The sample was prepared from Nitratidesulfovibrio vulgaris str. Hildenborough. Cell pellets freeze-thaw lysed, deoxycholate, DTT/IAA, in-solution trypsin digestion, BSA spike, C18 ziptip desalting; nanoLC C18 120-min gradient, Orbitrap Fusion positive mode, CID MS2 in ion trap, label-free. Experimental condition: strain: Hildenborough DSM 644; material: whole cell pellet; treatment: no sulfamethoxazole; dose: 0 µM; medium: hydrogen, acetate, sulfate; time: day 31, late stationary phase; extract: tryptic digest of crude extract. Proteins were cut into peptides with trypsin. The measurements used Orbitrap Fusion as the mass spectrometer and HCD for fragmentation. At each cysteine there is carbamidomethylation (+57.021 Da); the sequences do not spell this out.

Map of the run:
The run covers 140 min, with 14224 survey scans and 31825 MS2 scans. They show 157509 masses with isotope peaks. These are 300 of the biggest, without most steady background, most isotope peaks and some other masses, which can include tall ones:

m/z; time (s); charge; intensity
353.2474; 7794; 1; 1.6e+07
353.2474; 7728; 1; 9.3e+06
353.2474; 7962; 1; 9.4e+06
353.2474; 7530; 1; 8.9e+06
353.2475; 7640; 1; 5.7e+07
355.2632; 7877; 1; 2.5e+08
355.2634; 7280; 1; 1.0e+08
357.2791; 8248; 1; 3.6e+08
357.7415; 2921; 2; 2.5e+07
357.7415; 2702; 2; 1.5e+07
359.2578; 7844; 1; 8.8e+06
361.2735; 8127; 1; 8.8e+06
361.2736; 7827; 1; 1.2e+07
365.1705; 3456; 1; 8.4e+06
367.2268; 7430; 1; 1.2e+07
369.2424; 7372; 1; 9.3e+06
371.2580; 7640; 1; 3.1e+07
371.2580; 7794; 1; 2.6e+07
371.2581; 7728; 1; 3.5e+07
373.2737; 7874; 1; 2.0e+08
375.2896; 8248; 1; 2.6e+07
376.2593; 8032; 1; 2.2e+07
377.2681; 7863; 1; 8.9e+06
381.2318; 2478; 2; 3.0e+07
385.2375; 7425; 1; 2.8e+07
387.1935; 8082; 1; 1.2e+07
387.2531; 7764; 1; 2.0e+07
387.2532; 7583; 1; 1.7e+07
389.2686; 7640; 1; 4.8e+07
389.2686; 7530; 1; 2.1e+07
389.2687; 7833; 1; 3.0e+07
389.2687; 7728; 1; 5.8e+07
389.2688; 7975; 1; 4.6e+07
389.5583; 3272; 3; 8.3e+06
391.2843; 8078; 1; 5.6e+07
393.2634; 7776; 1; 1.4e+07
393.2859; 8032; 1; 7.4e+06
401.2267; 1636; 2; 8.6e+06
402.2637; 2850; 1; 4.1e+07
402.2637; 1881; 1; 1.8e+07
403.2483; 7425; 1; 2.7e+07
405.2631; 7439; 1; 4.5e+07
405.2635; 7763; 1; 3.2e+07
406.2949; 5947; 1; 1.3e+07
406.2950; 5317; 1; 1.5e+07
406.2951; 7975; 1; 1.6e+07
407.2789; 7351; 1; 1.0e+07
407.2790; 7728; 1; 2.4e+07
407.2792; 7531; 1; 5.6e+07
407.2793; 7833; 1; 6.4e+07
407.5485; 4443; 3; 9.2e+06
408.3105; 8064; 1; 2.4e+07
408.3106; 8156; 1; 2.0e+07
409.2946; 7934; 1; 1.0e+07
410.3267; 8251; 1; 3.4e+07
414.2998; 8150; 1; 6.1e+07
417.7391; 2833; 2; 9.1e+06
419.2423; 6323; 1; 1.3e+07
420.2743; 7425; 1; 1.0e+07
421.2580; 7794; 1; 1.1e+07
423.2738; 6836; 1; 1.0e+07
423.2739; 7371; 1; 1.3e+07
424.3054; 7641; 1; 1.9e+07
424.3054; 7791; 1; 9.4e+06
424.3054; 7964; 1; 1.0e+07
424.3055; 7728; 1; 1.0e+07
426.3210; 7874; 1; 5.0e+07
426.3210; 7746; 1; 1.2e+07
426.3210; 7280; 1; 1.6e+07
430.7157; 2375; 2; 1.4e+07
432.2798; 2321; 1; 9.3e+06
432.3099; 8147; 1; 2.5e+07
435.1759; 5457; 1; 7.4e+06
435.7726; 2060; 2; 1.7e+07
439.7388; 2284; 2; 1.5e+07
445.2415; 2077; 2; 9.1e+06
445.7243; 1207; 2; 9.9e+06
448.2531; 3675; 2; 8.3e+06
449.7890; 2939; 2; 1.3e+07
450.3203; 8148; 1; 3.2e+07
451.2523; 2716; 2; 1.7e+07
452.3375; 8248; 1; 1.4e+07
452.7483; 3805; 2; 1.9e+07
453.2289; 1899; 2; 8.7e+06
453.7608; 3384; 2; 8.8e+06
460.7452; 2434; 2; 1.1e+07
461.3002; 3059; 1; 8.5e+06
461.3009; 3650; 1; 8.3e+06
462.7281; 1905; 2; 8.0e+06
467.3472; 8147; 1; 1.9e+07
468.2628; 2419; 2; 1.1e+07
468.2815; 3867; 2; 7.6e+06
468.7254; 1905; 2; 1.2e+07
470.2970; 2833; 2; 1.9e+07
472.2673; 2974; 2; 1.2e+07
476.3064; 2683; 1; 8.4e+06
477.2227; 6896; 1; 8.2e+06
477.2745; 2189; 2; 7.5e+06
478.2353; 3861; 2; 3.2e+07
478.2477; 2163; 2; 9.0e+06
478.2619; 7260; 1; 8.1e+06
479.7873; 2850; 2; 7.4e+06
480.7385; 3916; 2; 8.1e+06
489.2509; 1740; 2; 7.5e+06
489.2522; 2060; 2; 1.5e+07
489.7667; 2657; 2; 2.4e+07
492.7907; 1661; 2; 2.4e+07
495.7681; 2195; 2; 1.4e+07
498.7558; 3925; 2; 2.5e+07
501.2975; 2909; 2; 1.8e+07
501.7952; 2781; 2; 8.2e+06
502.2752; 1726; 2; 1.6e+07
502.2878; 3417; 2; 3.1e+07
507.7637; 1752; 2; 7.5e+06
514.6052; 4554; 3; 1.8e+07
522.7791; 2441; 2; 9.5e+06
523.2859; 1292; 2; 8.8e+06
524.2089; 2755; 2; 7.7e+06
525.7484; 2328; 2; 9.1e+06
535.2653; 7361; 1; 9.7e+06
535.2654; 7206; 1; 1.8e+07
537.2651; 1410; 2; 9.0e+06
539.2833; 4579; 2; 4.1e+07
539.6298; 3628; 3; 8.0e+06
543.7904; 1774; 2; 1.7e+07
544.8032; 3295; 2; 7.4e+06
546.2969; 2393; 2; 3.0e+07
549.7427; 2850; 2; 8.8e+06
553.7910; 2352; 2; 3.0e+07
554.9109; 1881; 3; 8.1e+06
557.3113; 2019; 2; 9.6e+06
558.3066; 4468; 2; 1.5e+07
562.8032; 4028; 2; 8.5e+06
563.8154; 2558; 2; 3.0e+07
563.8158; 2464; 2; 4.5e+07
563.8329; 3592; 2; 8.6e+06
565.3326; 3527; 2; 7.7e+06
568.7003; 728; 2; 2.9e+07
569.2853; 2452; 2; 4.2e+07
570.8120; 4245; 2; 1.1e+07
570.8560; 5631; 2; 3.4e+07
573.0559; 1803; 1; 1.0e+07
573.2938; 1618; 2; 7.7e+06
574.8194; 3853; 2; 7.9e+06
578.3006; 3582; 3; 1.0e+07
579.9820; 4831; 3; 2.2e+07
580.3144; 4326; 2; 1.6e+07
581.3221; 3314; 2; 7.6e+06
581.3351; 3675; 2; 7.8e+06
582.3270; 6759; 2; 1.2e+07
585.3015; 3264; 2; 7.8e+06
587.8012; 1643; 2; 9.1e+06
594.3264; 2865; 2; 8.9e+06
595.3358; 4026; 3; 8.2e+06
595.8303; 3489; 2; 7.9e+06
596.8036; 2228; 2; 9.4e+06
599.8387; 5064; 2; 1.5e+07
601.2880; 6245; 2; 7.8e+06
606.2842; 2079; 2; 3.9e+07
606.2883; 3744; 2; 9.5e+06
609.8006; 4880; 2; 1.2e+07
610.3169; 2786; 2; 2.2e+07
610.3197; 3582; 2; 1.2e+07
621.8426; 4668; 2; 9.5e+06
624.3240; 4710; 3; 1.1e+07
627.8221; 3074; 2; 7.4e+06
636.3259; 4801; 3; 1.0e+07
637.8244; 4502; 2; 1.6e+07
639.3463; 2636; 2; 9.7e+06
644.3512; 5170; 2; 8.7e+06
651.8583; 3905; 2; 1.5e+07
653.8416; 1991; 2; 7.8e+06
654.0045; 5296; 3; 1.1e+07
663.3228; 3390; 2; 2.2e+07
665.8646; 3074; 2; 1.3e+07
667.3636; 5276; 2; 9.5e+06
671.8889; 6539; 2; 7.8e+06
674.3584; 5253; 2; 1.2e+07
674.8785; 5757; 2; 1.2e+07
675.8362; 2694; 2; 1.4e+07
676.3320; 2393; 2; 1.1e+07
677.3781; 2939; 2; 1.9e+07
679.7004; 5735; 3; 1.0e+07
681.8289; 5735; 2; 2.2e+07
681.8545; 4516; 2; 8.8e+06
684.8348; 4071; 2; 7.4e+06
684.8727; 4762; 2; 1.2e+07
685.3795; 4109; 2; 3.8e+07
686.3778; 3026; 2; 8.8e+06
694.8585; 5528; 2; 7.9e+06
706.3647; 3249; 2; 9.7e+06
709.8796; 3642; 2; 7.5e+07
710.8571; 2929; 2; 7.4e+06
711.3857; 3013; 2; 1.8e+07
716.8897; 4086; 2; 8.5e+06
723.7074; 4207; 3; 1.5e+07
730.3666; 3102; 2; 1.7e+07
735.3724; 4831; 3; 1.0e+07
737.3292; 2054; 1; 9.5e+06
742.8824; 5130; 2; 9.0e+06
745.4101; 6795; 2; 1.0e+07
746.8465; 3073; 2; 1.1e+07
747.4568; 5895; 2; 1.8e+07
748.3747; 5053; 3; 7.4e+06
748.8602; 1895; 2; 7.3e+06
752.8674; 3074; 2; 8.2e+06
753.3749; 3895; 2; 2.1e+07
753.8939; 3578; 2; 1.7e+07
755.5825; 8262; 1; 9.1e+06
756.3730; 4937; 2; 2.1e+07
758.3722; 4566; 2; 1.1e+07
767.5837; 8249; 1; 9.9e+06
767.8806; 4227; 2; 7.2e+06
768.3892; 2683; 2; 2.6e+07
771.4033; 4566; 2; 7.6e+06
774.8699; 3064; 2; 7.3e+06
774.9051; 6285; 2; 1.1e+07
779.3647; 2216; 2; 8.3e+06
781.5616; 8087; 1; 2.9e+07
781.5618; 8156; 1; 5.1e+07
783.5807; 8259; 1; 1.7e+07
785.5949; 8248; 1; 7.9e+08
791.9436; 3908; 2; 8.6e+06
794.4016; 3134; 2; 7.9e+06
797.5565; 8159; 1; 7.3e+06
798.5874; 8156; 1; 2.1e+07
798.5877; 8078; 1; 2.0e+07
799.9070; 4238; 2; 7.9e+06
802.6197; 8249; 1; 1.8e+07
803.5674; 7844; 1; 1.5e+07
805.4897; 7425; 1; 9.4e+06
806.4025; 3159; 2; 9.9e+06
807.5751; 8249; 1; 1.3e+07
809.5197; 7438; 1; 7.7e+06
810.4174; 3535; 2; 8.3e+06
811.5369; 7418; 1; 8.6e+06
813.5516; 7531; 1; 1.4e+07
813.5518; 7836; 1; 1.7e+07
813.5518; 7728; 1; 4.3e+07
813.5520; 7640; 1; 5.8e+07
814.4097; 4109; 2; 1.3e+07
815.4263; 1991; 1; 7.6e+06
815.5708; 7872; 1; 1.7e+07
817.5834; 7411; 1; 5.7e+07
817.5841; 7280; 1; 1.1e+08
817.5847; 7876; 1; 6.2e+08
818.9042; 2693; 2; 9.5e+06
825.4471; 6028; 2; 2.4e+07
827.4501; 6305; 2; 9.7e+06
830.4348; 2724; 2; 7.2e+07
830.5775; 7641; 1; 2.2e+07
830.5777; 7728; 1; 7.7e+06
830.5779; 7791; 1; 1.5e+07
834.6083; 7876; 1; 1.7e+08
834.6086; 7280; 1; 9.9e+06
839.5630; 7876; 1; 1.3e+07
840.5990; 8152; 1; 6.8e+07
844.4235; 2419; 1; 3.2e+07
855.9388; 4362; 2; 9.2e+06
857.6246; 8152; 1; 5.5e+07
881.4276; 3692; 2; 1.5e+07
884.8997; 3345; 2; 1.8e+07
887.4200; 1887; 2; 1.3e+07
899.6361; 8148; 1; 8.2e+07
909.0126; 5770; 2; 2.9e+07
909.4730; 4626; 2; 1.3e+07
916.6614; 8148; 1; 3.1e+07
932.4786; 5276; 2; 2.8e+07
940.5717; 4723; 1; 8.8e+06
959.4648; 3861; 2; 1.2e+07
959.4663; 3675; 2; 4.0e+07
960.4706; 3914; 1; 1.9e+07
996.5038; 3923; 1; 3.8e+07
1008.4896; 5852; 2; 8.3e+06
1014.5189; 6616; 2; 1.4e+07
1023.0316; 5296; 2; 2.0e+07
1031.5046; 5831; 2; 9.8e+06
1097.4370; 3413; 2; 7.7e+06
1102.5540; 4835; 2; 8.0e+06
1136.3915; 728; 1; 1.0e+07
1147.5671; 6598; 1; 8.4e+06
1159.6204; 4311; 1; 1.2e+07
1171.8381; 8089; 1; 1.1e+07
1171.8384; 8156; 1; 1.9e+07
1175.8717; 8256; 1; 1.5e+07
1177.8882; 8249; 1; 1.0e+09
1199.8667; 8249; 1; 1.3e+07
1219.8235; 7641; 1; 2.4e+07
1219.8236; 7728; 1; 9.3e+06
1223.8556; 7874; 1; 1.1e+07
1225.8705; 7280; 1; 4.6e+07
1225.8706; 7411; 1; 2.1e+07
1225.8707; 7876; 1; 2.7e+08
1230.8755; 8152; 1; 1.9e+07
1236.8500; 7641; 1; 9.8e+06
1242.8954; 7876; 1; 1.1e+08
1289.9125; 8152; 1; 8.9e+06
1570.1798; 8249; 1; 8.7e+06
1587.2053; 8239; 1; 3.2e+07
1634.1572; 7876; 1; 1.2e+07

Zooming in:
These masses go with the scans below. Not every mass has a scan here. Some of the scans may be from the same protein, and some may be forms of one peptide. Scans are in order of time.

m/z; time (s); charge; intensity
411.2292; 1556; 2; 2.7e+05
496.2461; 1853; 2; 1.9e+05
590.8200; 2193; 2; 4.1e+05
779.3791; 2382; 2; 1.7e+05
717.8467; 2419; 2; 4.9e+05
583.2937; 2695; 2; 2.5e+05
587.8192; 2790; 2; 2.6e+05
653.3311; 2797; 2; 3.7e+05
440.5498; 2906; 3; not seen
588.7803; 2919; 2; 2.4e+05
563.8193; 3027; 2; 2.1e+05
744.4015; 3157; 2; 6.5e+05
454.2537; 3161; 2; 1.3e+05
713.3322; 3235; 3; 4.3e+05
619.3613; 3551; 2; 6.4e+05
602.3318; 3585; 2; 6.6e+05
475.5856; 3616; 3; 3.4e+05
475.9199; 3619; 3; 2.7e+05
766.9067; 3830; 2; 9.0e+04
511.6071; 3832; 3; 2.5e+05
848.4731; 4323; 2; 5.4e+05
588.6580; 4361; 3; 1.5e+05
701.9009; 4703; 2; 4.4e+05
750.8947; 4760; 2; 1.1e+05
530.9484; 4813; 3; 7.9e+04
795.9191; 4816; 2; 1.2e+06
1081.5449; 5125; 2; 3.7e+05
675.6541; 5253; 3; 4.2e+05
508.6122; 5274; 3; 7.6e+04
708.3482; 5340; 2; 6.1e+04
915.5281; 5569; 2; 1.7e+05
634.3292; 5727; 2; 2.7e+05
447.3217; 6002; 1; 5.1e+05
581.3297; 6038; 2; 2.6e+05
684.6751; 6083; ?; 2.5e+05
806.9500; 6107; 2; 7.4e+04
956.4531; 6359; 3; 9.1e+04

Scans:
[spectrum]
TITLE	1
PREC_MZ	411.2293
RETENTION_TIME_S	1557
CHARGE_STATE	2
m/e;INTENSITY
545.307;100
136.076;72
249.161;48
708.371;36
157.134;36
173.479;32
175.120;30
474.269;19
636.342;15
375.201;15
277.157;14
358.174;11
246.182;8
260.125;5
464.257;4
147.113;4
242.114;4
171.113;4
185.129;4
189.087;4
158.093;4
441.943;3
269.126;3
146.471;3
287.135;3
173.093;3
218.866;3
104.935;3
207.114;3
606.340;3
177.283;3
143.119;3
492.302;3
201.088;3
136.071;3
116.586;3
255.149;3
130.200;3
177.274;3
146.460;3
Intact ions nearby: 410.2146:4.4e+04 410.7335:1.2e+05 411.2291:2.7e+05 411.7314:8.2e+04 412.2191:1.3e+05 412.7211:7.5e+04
Interpretation: LYAVAER, probability 0.98
Ions assigned: {"136.08": "immonium Y", "143.12": "AV-CO internal", "158.09": "y1-NH3", "171.11": "AV internal", "173.09": "AE-CO internal", "175.12": "y1", "201.09": "AE internal", "249.16": "a2", "277.16": "b2", "287.14": "y2-NH3", "358.17": "y3-NH3", "375.20": "y3", "474.27": "y4", "545.31": "y5", "708.37": "y6"}

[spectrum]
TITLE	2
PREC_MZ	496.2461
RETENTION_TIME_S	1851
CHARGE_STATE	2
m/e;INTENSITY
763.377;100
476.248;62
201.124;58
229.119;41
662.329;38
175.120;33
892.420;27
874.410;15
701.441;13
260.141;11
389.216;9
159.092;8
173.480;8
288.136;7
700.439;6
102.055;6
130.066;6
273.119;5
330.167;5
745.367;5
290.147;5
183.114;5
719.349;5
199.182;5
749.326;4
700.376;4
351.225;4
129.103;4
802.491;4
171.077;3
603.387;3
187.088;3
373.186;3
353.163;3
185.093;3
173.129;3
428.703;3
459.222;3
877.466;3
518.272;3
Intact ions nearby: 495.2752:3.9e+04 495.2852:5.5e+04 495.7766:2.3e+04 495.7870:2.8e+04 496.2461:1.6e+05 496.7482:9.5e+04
Interpretation: VETWSVDR, probability 0.99
Ions assigned: {"102.06": "immonium E", "159.09": "immonium W", "175.12": "y1", "201.12": "a2", "229.12": "b2", "260.14": "TW-CO internal", "273.12": "y2-NH3", "288.14": "TW internal", "290.15": "y2", "330.17": "b3", "373.19": "y6-H2O 2+", "389.22": "y3", "459.22": "y4-NH3", "476.25": "y4", "662.33": "y5", "745.37": "y6-H2O", "763.38": "y6", "874.41": "y7-H2O", "892.42": "y7"}

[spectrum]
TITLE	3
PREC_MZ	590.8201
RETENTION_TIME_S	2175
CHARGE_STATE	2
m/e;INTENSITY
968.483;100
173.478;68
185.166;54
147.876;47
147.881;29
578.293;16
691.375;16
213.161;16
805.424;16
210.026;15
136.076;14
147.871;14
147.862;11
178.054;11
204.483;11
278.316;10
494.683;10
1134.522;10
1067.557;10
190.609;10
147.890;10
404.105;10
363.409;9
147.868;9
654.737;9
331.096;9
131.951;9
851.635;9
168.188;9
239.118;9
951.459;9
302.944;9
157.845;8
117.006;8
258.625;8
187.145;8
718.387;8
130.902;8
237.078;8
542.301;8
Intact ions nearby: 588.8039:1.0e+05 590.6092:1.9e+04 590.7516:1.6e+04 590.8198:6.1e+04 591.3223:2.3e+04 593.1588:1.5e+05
Interpretation: LVYNLNTTSR, probability 0.99
Ions assigned: {"136.08": "immonium Y", "185.17": "a2", "213.16": "b2", "578.29": "y5", "691.38": "y6", "805.42": "y7", "951.46": "y8-NH3", "968.48": "y8", "1067.56": "y9"}

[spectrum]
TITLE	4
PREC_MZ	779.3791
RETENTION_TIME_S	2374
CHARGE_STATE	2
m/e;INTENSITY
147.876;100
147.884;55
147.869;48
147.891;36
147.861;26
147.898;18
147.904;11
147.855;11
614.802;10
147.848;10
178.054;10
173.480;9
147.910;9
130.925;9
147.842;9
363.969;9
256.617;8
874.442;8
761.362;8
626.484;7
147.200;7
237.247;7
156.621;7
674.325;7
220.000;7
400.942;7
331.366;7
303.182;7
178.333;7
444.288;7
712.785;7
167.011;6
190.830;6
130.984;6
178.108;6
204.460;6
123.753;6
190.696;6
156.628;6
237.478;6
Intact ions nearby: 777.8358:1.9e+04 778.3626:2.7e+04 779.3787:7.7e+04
Interpretation: LDTPAGELSGGEQQR, probability 0.90
Ions assigned: {"303.18": "y2", "614.80": "y12 2+", "674.33": "y6", "761.36": "y7", "874.44": "y8"}

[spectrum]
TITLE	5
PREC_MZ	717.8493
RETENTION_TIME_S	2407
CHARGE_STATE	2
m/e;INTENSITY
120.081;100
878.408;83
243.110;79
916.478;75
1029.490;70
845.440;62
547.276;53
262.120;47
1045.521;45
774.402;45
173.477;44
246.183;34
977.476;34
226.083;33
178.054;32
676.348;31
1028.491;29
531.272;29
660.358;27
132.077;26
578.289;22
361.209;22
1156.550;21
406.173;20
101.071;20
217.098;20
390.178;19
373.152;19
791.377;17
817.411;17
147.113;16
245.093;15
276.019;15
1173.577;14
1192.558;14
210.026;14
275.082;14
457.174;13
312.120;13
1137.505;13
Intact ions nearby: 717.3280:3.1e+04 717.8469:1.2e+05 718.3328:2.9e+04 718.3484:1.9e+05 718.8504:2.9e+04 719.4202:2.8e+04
Interpretation: FNQEAANLGEDVK, probability 0.99
Ions assigned: {"101.07": "immonium Q", "120.08": "immonium F", "147.11": "y1", "243.11": "NQ internal", "245.09": "b2-NH3", "246.18": "y2", "262.12": "b2", "361.21": "y3", "373.15": "b3-NH3", "390.18": "b3", "547.28": "y5", "578.29": "y11-H2O 2+", "660.36": "y6", "774.40": "y7", "845.44": "y8", "916.48": "y9", "1028.49": "y10-NH3", "1045.52": "y10", "1156.55": "y11-NH3", "1173.58": "y11"}

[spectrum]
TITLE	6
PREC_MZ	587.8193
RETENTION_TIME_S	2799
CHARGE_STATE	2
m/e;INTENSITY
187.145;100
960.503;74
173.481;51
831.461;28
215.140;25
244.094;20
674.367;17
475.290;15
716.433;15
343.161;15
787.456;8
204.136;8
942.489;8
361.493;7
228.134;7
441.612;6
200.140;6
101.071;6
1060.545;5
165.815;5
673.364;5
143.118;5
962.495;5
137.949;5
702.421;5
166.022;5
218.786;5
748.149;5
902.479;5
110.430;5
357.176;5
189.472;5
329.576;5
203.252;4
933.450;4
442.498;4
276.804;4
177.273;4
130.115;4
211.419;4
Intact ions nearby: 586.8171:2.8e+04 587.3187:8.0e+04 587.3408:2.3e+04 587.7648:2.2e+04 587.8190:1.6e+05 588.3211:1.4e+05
Interpretation: TLEDLQGTLGK, probability 0.99
Ions assigned: {"101.07": "immonium Q", "187.15": "a2", "204.14": "y2", "215.14": "b2", "357.18": "DLQ internal", "475.29": "y5", "716.43": "y7", "831.46": "y8", "942.49": "y9-H2O", "960.50": "y9"}

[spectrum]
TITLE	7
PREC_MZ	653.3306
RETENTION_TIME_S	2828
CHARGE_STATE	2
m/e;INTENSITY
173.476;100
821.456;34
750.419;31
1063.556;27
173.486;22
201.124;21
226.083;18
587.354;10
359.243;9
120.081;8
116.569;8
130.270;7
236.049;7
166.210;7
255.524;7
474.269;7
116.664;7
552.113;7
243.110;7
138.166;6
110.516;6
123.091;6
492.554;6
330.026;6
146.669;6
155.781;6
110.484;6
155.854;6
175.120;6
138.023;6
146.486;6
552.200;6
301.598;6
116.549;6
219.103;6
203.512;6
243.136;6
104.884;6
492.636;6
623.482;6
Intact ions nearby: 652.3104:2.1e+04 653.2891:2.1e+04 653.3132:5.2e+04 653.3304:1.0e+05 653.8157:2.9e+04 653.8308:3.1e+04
Interpretation: NQNQAYLDIAR, probability 0.99
Ions assigned: {"175.12": "y1", "226.08": "b2-NH3", "243.11": "b2", "359.24": "y3", "474.27": "y4", "587.35": "y5", "750.42": "y6", "821.46": "y7", "1063.56": "y9"}

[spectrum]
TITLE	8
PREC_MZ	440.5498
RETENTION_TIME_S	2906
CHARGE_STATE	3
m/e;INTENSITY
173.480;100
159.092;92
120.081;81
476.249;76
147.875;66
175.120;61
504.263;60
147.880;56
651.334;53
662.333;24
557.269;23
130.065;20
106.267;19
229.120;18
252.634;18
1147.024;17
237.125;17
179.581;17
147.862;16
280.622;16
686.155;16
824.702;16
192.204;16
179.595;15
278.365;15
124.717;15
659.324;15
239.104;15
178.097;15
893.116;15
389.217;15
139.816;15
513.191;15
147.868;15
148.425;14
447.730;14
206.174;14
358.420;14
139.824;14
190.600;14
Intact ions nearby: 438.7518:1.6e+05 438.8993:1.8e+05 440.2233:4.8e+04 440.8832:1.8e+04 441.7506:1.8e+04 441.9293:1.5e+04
Relative to scan 2, this peptide measures about 328.15 Da heavier. Recurring here: scan 2's y1, y3, y4 and y5. Shifted by that mass: that scan's b2 to 557.27 (b5 here).
Interpretation: DGRVETWSVDR, probability 0.90
Ions assigned: {"159.09": "immonium W", "175.12": "y1", "389.22": "y3", "476.25": "y4", "557.27": "b5", "662.33": "y5"}

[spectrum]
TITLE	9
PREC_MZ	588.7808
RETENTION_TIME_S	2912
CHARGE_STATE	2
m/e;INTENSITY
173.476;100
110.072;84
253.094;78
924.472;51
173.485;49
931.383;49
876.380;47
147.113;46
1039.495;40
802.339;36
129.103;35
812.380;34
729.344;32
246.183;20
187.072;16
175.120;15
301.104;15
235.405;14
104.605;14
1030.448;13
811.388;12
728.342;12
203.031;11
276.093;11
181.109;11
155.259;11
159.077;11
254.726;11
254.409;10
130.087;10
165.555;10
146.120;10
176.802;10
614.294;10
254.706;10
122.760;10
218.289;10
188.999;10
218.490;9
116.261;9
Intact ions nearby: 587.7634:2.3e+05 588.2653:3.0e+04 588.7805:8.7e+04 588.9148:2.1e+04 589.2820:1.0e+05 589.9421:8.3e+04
Interpretation: HDGLTYDEVK, probability 0.98
Ions assigned: {"110.07": "immonium H", "129.10": "y1-H2O", "130.09": "y1-NH3", "147.11": "y1", "246.18": "y2", "253.09": "b2", "802.34": "b7", "924.47": "y8", "931.38": "b8", "1030.45": "b9", "1039.50": "y9"}

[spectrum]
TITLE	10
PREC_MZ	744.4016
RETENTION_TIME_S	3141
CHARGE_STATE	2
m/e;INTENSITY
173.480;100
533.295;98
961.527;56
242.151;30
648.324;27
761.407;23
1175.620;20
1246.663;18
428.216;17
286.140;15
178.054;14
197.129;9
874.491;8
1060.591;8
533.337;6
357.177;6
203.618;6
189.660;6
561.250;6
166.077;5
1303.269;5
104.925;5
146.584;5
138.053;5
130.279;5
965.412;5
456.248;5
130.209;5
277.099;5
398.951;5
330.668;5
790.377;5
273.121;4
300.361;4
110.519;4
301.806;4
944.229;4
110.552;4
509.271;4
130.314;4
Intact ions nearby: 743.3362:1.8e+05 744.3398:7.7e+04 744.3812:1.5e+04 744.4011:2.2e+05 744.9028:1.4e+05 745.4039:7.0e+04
Interpretation: AAVADVSLIDPSTTK, probability 0.99
Ions assigned: {"242.15": "b3", "286.14": "VAD internal", "357.18": "AVAD internal", "428.22": "b5", "509.27": "b6-H2O", "533.30": "y5", "648.32": "y6", "761.41": "y7", "874.49": "y8", "961.53": "y9", "1060.59": "y10", "1175.62": "y11", "1246.66": "y12"}

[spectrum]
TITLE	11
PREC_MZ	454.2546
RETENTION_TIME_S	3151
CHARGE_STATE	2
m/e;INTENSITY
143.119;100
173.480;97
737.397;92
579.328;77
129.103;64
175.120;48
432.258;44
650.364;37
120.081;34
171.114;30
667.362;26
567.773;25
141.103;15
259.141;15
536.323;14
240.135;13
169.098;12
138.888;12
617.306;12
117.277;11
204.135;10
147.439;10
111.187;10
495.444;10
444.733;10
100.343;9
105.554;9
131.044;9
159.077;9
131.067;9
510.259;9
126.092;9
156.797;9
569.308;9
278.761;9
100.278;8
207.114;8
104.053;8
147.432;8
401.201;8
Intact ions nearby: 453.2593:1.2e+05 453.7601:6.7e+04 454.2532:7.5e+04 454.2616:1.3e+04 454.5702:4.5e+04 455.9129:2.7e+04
Interpretation: GLSAFGVTR, probability 0.99
Ions assigned: {"120.08": "immonium F", "143.12": "a2", "159.08": "SA internal", "171.11": "b2", "175.12": "y1", "240.14": "b3-H2O", "259.14": "y2-NH3", "432.26": "y4", "579.33": "y5", "650.36": "y6", "737.40": "y7"}

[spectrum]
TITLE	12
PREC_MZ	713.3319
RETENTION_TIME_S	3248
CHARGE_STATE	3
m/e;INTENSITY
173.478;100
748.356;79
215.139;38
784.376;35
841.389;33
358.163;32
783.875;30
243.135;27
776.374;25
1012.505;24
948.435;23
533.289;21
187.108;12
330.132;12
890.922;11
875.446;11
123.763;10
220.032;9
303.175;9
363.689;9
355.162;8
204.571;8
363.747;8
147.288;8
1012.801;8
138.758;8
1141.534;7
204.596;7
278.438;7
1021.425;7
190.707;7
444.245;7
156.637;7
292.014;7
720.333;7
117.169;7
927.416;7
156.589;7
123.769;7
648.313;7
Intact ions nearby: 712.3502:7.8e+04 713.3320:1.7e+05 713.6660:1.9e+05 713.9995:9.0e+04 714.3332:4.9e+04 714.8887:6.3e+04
Interpretation: LEDVDAPEQEHVQDMVQR, probability 0.99
Ions assigned: {"215.14": "a2", "243.14": "b2", "303.18": "y2", "330.13": "DVD internal", "355.16": "PEQ internal", "358.16": "b3", "533.29": "y4", "648.31": "y5", "720.33": "PEQEHV internal", "748.36": "y12 2+", "776.37": "y6", "783.88": "y13 2+", "784.38": "y13 2+ iso1", "841.39": "y14 2+", "875.45": "y7", "890.92": "y15 2+", "948.44": "y16 2+", "1012.51": "y8"}

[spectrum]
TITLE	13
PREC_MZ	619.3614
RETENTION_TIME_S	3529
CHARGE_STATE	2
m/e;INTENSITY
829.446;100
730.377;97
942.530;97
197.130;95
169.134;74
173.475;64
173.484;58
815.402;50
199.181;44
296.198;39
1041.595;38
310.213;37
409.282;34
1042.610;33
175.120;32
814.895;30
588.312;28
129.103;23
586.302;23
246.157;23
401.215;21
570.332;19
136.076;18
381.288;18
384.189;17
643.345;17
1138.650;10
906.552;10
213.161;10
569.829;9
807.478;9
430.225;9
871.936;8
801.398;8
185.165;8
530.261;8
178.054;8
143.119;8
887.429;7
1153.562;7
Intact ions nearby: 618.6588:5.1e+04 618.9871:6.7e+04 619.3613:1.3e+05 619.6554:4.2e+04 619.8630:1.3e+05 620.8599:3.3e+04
Interpretation: VPVIVSIEPER, probability 0.99
Ions assigned: {"169.13": "a2", "175.12": "y1", "185.17": "VI-CO internal", "197.13": "b2", "213.16": "VI internal", "296.20": "b3", "310.21": "PVI internal", "381.29": "a4", "384.19": "y3-NH3", "401.22": "y3", "409.28": "b4", "530.26": "y4", "569.83": "y10 2+", "643.35": "y5", "730.38": "y6", "829.45": "y7", "942.53": "y8", "1041.60": "y9", "1138.65": "y10"}

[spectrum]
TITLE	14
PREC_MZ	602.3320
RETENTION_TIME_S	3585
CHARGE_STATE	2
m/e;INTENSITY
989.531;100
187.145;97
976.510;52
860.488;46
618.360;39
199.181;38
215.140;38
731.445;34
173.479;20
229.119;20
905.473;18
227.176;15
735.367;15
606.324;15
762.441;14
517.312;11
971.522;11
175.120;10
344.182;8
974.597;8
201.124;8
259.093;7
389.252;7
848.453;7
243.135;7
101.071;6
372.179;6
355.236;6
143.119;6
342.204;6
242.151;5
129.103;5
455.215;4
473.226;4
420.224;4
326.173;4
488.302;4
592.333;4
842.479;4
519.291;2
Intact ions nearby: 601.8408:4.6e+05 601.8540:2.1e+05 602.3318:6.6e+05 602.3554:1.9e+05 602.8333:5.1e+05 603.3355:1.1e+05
Interpretation: TLEELTQTLR, probability 0.99
Ions assigned: {"101.07": "immonium Q", "175.12": "y1", "187.15": "a2", "215.14": "b2", "243.14": "LE internal", "259.09": "EE internal", "326.17": "b3-H2O", "344.18": "b3", "372.18": "LEE internal", "389.25": "y3", "455.22": "b4-H2O", "473.23": "b4", "517.31": "y4", "618.36": "y5", "731.45": "y6", "842.48": "y7-H2O", "860.49": "y7", "971.52": "y8-H2O", "989.53": "y8"}

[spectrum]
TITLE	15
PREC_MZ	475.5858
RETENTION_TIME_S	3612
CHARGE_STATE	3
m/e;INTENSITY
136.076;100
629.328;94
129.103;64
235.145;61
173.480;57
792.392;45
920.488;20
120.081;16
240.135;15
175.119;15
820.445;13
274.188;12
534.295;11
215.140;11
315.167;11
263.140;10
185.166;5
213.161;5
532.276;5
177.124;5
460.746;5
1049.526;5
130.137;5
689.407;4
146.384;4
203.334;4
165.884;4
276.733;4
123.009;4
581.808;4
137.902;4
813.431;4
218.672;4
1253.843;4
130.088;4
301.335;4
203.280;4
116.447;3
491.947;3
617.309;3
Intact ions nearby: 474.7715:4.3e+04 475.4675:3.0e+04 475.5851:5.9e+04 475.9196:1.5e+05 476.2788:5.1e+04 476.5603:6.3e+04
Interpretation: YVLEKYPEEVR, probability 0.99
Ions assigned: {"136.08": "immonium Y", "175.12": "y1", "185.17": "VL-CO internal", "213.16": "VL internal", "235.15": "a2", "263.14": "b2", "274.19": "y2", "315.17": "y5 2+", "460.75": "y7 2+", "532.28": "y4", "534.30": "LEKY internal", "581.81": "y9 2+", "617.31": "b10-NH3 2+", "629.33": "y5", "792.39": "y6", "920.49": "y7", "1049.53": "y8"}

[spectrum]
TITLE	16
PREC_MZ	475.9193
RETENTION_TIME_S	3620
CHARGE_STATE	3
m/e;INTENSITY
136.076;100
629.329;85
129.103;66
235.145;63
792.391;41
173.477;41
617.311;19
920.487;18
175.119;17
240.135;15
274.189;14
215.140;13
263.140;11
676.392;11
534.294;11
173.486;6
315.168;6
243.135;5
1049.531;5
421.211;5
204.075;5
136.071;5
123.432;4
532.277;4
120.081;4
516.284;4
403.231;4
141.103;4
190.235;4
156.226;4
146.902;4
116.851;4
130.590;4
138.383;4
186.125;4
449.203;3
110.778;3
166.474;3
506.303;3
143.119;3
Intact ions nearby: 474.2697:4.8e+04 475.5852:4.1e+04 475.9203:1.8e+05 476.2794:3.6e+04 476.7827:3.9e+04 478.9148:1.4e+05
Interpretation: YVLEKYPEEVR via the M+1 peak, probability 0.99
Ions assigned: {"136.08": "immonium Y", "175.12": "y1", "215.14": "LE-CO internal", "235.15": "a2", "243.14": "LE internal", "263.14": "b2", "274.19": "y2", "315.17": "y5 2+", "403.23": "y3", "421.21": "EKY internal", "532.28": "y4", "534.29": "LEKY internal", "617.31": "b10-NH3 2+", "629.33": "y5", "792.39": "y6", "920.49": "y7", "1049.53": "y8"}

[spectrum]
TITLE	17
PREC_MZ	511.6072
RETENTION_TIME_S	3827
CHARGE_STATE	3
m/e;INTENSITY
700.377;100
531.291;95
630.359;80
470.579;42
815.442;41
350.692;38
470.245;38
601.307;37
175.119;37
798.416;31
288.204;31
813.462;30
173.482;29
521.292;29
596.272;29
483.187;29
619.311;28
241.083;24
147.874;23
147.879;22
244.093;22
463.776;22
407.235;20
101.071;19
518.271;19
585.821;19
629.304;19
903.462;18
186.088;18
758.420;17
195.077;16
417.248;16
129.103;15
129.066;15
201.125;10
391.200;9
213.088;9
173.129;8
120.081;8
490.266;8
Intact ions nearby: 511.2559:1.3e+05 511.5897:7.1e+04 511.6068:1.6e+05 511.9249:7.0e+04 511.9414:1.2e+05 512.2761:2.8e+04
Interpretation: FKDVEVGQVNEIR, probability 0.99
Ions assigned: {"101.07": "immonium Q", "120.08": "immonium F", "175.12": "y1", "186.09": "GQ internal", "244.09": "NE internal", "288.20": "y2", "350.69": "b6-H2O 2+", "391.20": "b3", "417.25": "y3", "490.27": "b4", "531.29": "y4", "619.31": "b5", "630.36": "y5", "758.42": "y6", "798.42": "y7-NH3", "815.44": "y7", "903.46": "b8"}

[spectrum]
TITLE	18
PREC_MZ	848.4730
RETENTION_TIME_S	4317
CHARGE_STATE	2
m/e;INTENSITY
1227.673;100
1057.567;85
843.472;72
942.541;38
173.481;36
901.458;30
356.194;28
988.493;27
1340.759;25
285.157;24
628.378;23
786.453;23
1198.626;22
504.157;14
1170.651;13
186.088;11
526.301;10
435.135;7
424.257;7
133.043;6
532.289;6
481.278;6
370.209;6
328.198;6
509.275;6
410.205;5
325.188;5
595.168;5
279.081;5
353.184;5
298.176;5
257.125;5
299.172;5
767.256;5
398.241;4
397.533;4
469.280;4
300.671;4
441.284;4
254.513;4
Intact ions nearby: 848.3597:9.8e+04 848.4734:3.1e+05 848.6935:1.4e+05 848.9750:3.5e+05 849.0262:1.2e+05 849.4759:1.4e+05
Interpretation: VANALGIDVGGTPATAIR, probability 0.99
Ions assigned: {"186.09": "AN internal", "257.13": "ANA internal", "285.16": "b3", "299.17": "NAL internal", "328.20": "a4", "356.19": "b4", "370.21": "ANAL internal", "441.28": "a5", "469.28": "b5", "509.28": "b6-NH3", "526.30": "b6", "628.38": "y6", "786.45": "y8", "843.47": "y9", "942.54": "y10", "1057.57": "y11", "1170.65": "y12", "1227.67": "y13", "1340.76": "y14"}

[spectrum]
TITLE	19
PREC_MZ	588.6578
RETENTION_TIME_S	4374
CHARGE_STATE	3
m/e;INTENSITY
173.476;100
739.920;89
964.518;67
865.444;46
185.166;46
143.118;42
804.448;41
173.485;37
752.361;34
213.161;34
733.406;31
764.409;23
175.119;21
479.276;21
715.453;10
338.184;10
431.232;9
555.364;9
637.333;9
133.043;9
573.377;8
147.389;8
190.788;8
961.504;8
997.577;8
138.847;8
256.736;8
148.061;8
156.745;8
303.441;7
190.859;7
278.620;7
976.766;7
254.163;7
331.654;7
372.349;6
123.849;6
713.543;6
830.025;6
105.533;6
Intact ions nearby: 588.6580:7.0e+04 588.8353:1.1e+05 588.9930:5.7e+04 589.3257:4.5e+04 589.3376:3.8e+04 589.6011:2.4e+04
Interpretation: GLDPRPQPVACATLLR, probability 0.90
Ions assigned: {"133.04": "immonium C(cam)", "143.12": "a2", "175.12": "y1", "431.23": "b8 2+", "479.28": "PRPQ internal", "555.36": "y5-H2O", "573.38": "y5", "733.41": "y6", "739.92": "y13 2+", "764.41": "b7", "804.45": "y7"}
Looks chimeric with: VIVLDAIYDR, charge 2, m/z 588.84; its peaks: b2 213.16, y5 637.33, y6 752.36, y7 865.44, y8 964.52

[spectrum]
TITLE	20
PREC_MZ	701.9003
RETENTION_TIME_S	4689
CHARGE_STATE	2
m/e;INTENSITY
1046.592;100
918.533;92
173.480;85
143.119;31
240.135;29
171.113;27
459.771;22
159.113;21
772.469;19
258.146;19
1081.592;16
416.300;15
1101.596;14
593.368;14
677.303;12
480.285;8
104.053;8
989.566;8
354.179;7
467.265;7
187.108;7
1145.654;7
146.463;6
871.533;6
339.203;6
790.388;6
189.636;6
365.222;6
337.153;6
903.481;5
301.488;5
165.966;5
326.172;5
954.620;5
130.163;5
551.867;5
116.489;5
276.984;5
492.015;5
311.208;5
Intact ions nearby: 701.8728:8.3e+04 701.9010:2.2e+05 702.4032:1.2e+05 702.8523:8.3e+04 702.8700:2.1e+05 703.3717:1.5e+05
Interpretation: GLSVGAPVELYGIK, probability 0.99
Ions assigned: {"143.12": "a2", "159.11": "SV-CO internal", "171.11": "b2", "187.11": "SV internal", "240.14": "b3-H2O", "258.15": "b3", "326.17": "PVE internal", "339.20": "b4-H2O", "459.77": "y8 2+", "467.27": "b6-H2O", "480.29": "y4", "593.37": "y5", "918.53": "y8", "989.57": "y9", "1046.59": "y10", "1145.65": "y11"}

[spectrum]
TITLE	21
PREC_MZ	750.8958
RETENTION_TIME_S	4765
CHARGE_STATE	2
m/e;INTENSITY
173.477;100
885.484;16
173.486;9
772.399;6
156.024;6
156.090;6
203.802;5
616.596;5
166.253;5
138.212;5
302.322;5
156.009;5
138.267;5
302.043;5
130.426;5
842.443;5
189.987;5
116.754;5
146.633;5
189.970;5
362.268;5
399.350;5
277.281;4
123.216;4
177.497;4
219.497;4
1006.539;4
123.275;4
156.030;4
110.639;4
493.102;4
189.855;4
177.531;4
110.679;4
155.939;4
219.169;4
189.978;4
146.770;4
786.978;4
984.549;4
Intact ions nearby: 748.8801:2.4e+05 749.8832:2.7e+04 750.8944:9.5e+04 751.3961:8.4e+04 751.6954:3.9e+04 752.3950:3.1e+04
Interpretation: APSFNVLANDLSPR, probability 0.60
Ions assigned: {"772.40": "y7", "885.48": "y8", "984.55": "y9"}

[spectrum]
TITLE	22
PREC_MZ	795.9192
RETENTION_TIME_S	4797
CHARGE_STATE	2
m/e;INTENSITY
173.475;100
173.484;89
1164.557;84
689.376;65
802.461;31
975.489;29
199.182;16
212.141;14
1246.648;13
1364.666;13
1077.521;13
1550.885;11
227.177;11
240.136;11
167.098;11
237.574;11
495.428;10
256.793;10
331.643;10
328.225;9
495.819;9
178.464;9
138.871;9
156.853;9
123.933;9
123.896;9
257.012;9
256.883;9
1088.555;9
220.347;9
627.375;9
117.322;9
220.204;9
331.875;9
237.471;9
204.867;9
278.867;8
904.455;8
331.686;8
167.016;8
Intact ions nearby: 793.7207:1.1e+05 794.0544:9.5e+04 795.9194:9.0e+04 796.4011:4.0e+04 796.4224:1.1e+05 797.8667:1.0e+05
Interpretation: ILTVSCDLPFAQAR, probability 0.90
Ions assigned: {"199.18": "a2", "227.18": "b2", "328.23": "b3", "689.38": "y6", "802.46": "y7", "1077.52": "y9", "1164.56": "y10", "1364.67": "y12"}

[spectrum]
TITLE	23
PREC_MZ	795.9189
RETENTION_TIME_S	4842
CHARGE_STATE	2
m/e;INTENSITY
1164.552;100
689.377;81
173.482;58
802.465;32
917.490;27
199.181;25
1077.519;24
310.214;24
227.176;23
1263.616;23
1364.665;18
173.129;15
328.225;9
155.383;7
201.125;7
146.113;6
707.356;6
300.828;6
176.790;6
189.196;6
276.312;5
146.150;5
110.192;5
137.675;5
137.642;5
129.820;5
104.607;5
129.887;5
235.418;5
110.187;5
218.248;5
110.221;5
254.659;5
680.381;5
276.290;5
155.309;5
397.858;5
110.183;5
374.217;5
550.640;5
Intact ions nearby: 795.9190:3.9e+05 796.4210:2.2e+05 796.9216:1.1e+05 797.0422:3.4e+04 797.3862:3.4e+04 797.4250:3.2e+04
The same precursor as scan 22. The peaks in common include scan 22's b2, b3, y6, y7, y9, y10 and y12.
Interpretation: ILTVSCDLPFAQAR, probability 0.99
Ions assigned: {"173.13": "TV-CO internal", "199.18": "a2", "201.13": "TV internal", "227.18": "b2", "310.21": "b3-H2O", "328.23": "b3", "374.22": "y3", "689.38": "y6", "802.47": "y7", "917.49": "y8", "1077.52": "y9", "1164.55": "y10", "1263.62": "y11", "1364.67": "y12"}

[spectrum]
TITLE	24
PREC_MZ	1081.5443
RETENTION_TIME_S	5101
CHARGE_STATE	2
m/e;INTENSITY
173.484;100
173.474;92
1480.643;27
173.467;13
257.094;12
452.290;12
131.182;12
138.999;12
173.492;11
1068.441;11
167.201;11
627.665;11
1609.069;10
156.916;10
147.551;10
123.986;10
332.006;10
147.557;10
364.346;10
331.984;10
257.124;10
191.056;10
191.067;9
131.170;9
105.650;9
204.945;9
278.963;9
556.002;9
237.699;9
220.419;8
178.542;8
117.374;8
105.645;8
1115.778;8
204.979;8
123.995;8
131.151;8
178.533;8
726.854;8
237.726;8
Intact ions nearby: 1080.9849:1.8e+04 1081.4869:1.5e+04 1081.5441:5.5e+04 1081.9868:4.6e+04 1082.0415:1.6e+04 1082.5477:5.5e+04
Interpretation: VVIISAVPSLDTGVCDMETR, probability 0.60
Ions assigned: {"1068.44": "y9", "1480.64": "y13"}

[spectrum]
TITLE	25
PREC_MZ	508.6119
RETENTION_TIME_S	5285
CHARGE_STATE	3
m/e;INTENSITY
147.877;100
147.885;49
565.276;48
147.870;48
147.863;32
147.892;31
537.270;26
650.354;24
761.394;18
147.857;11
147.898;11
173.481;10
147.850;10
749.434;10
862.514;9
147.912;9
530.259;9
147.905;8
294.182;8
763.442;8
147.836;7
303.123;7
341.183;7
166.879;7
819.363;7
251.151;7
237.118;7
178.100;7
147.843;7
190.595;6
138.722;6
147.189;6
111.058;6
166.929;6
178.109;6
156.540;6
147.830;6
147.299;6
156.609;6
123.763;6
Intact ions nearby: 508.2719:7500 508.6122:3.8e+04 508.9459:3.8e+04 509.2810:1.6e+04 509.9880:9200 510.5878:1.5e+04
Interpretation: HIANEPVIIGGEFK, probability 0.99
Ions assigned: {"251.15": "b2", "294.18": "y2", "537.27": "y5", "565.28": "b5", "650.35": "y6", "761.39": "b7", "763.44": "y7", "862.51": "y8"}

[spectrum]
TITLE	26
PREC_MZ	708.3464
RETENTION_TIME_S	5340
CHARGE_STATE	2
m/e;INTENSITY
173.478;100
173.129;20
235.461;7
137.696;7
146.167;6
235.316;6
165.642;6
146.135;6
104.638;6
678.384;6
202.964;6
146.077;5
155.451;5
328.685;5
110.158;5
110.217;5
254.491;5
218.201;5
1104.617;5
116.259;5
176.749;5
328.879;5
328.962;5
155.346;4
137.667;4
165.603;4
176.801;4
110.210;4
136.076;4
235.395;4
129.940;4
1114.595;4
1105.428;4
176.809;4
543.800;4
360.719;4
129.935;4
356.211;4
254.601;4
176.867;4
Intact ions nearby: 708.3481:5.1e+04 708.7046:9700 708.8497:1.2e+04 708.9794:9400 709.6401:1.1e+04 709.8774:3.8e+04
Interpretation: no confident match

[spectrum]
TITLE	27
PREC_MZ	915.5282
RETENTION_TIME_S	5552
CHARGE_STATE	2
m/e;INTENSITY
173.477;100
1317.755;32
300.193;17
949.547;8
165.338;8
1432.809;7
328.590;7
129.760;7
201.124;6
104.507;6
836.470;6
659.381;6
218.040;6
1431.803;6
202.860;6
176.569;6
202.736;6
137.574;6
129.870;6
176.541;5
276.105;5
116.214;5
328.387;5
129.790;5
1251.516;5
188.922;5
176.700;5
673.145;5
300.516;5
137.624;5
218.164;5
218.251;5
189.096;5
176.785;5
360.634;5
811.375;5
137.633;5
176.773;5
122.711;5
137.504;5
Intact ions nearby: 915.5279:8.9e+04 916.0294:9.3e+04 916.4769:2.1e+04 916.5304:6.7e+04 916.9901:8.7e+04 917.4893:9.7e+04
Interpretation: TVVVNPGTLLSGGYVVVR, probability 0.90
Ions assigned: {"201.12": "b2", "300.19": "b3", "659.38": "y13 2+", "836.47": "y8", "949.55": "y9", "1317.76": "y13", "1431.80": "y14", "1432.81": "y14 iso1"}

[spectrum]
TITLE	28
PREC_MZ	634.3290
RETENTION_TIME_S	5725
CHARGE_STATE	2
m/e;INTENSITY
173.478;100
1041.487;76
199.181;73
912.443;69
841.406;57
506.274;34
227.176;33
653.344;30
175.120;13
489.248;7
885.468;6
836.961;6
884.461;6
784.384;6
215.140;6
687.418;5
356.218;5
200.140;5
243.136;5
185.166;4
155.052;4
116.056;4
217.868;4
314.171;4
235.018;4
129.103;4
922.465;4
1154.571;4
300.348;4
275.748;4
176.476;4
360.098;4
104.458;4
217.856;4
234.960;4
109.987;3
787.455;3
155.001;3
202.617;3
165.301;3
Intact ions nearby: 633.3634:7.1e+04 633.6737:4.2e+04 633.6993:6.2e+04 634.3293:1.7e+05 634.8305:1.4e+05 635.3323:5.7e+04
Interpretation: LLEAGMFPFSR, probability 0.99
Ions assigned: {"175.12": "y1", "199.18": "a2", "215.14": "LE-CO internal", "227.18": "b2", "243.14": "LE internal", "314.17": "LEA internal", "356.22": "b3", "489.25": "y4-NH3", "506.27": "y4", "653.34": "y5", "784.38": "y6", "841.41": "y7", "912.44": "y8", "1041.49": "y9", "1154.57": "y10"}

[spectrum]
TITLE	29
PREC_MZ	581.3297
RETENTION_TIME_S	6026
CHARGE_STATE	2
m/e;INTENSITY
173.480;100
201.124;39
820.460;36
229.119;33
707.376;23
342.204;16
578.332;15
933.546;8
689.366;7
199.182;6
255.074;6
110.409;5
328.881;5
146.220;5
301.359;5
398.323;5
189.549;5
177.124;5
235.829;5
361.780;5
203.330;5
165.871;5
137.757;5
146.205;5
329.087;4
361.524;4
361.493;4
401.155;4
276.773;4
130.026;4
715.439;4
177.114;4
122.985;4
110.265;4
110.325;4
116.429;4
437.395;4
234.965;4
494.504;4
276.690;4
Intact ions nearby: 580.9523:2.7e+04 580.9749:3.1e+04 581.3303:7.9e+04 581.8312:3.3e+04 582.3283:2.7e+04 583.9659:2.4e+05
Interpretation: DLLLEGFNLK, probability 0.90
Ions assigned: {"201.12": "a2", "229.12": "b2", "342.20": "b3", "578.33": "y5", "689.37": "y6-H2O", "707.38": "y6", "820.46": "y7", "933.55": "y8"}

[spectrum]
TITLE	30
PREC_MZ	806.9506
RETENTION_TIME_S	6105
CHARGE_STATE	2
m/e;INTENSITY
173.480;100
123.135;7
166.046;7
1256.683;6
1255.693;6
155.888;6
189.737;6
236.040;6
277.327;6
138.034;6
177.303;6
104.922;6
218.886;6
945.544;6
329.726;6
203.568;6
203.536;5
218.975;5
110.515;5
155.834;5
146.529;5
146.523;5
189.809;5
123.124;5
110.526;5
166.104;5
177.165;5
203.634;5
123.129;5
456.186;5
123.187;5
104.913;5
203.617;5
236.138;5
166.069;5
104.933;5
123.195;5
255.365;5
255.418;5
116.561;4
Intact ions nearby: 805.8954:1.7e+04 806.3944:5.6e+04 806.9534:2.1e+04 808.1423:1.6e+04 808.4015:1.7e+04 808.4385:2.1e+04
Interpretation: unassigned

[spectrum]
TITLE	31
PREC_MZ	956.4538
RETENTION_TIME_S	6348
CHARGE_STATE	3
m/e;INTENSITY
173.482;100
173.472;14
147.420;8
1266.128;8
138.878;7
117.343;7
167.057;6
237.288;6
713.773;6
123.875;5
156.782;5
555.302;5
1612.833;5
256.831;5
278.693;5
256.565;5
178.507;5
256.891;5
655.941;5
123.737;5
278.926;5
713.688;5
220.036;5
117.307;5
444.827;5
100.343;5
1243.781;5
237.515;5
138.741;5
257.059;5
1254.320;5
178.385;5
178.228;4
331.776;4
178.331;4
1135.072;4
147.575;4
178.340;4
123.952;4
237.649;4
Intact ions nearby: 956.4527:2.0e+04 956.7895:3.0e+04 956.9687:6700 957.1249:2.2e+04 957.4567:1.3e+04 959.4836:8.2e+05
Interpretation: not identified

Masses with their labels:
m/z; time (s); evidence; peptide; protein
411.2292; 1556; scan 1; LYAVAER; Anaerobic ribonucleoside-triphosphate reductase, putative (Q727A8)
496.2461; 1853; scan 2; VETWSVDR; Anaerobic ribonucleoside-triphosphate reductase, putative (Q727A8)
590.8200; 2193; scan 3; LVYNLNTTSR; Anaerobic ribonucleoside-triphosphate reductase, putative (Q727A8)
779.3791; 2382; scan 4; LDTPAGELSGGEQQR; ftsE
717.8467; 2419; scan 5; FNQEAANLGEDVK; tpX
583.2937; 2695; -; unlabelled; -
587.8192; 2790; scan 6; TLEDLQGTLGK; pqiB
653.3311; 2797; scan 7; NQNQAYLDIAR; Anaerobic ribonucleoside-triphosphate reductase, putative (Q727A8)
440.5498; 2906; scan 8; DGRVETWSVDR; Anaerobic ribonucleoside-triphosphate reductase, putative (Q727A8)
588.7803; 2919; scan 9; HDGLTYDEVK; Anaerobic ribonucleoside-triphosphate reductase, putative (Q727A8)
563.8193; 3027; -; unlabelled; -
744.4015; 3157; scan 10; AAVADVSLIDPSTTK; Alcohol dehydrogenase, iron-containing (Q728Q8)
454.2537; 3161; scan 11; GLSAFGVTR; Alcohol dehydrogenase, iron-containing (Q728Q8)
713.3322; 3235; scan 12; LEDVDAPEQEHVQDMVQR; Anaerobic ribonucleoside-triphosphate reductase, putative (Q727A8)
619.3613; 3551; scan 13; VPVIVSIEPER; pqiB
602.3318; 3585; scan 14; TLEELTQTLR; pqiB
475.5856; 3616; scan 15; YVLEKYPEEVR; Anaerobic ribonucleoside-triphosphate reductase, putative (Q727A8)
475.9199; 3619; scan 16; YVLEKYPEEVR via the M+1 peak; Anaerobic ribonucleoside-triphosphate reductase, putative (Q727A8)
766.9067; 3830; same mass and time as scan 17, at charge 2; FKDVEVGQVNEIR; pqiB
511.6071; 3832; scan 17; FKDVEVGQVNEIR; pqiB
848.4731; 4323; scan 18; VANALGIDVGGTPATAIR; Alcohol dehydrogenase, iron-containing (Q728Q8)
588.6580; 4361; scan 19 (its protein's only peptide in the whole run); GLDPRPQPVACATLLR; histidine kinase (Q726Y9) (rests on one peptide)
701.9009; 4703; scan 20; GLSVGAPVELYGIK; pqiB
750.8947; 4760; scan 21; APSFNVLANDLSPR (uncertain); tpX, if the peptide is right
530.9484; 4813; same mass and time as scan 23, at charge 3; ILTVSCDLPFAQAR; tpX
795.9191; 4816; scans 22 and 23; ILTVSCDLPFAQAR; tpX
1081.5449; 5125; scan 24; VVIISAVPSLDTGVCDMETR (uncertain); tpX, if the peptide is right
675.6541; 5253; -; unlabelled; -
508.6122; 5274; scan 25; HIANEPVIIGGEFK; Anaerobic ribonucleoside-triphosphate reductase, putative (Q727A8)
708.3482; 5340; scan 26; unlabelled; -
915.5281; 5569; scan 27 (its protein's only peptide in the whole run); TVVVNPGTLLSGGYVVVR; Ser/Thr protein phosphatase family protein (Q72F48) (rests on one peptide)
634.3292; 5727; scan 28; LLEAGMFPFSR; Anaerobic ribonucleoside-triphosphate reductase, putative (Q727A8)
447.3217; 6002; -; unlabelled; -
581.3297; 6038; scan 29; DLLLEGFNLK; Anaerobic ribonucleoside-triphosphate reductase, putative (Q727A8)
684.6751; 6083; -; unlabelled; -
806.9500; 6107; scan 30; unlabelled; -
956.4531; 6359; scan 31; unlabelled; -

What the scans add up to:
- Scans 1, 2, 3, 7, 8, 9, 12, 15, 16, 25, 28 and 29: 11 peptides of Anaerobic ribonucleoside-triphosphate reductase, putative (DVU_2947, Q727A8). These scans cover residues 9-19, 50-67, 74-80, 93-103, 141-151, 179-188, 236-245, 251-260, 279-292 and 448-458 of its 689 residues.
- Scans 5, 22 and 23: 2 peptides of Thiol peroxidase (tpX, Q72CQ5). These scans cover residues 72-98 of its 172 residues. Scans 21 and 24 may belong here too.
- Scans 6, 13, 14, 17 and 20: 5 peptides of Paraquat-inducible protein B (pqiB, Q726I1). These scans cover residues 70-82, 304-317, 337-347, 486-496 and 507-516 of its 543 residues.
- Scans 10, 11 and 18: 3 peptides of Alcohol dehydrogenase, iron-containing (DVU_2545, Q728Q8). These scans cover residues 170-184, 306-323 and 342-350 of its 386 residues.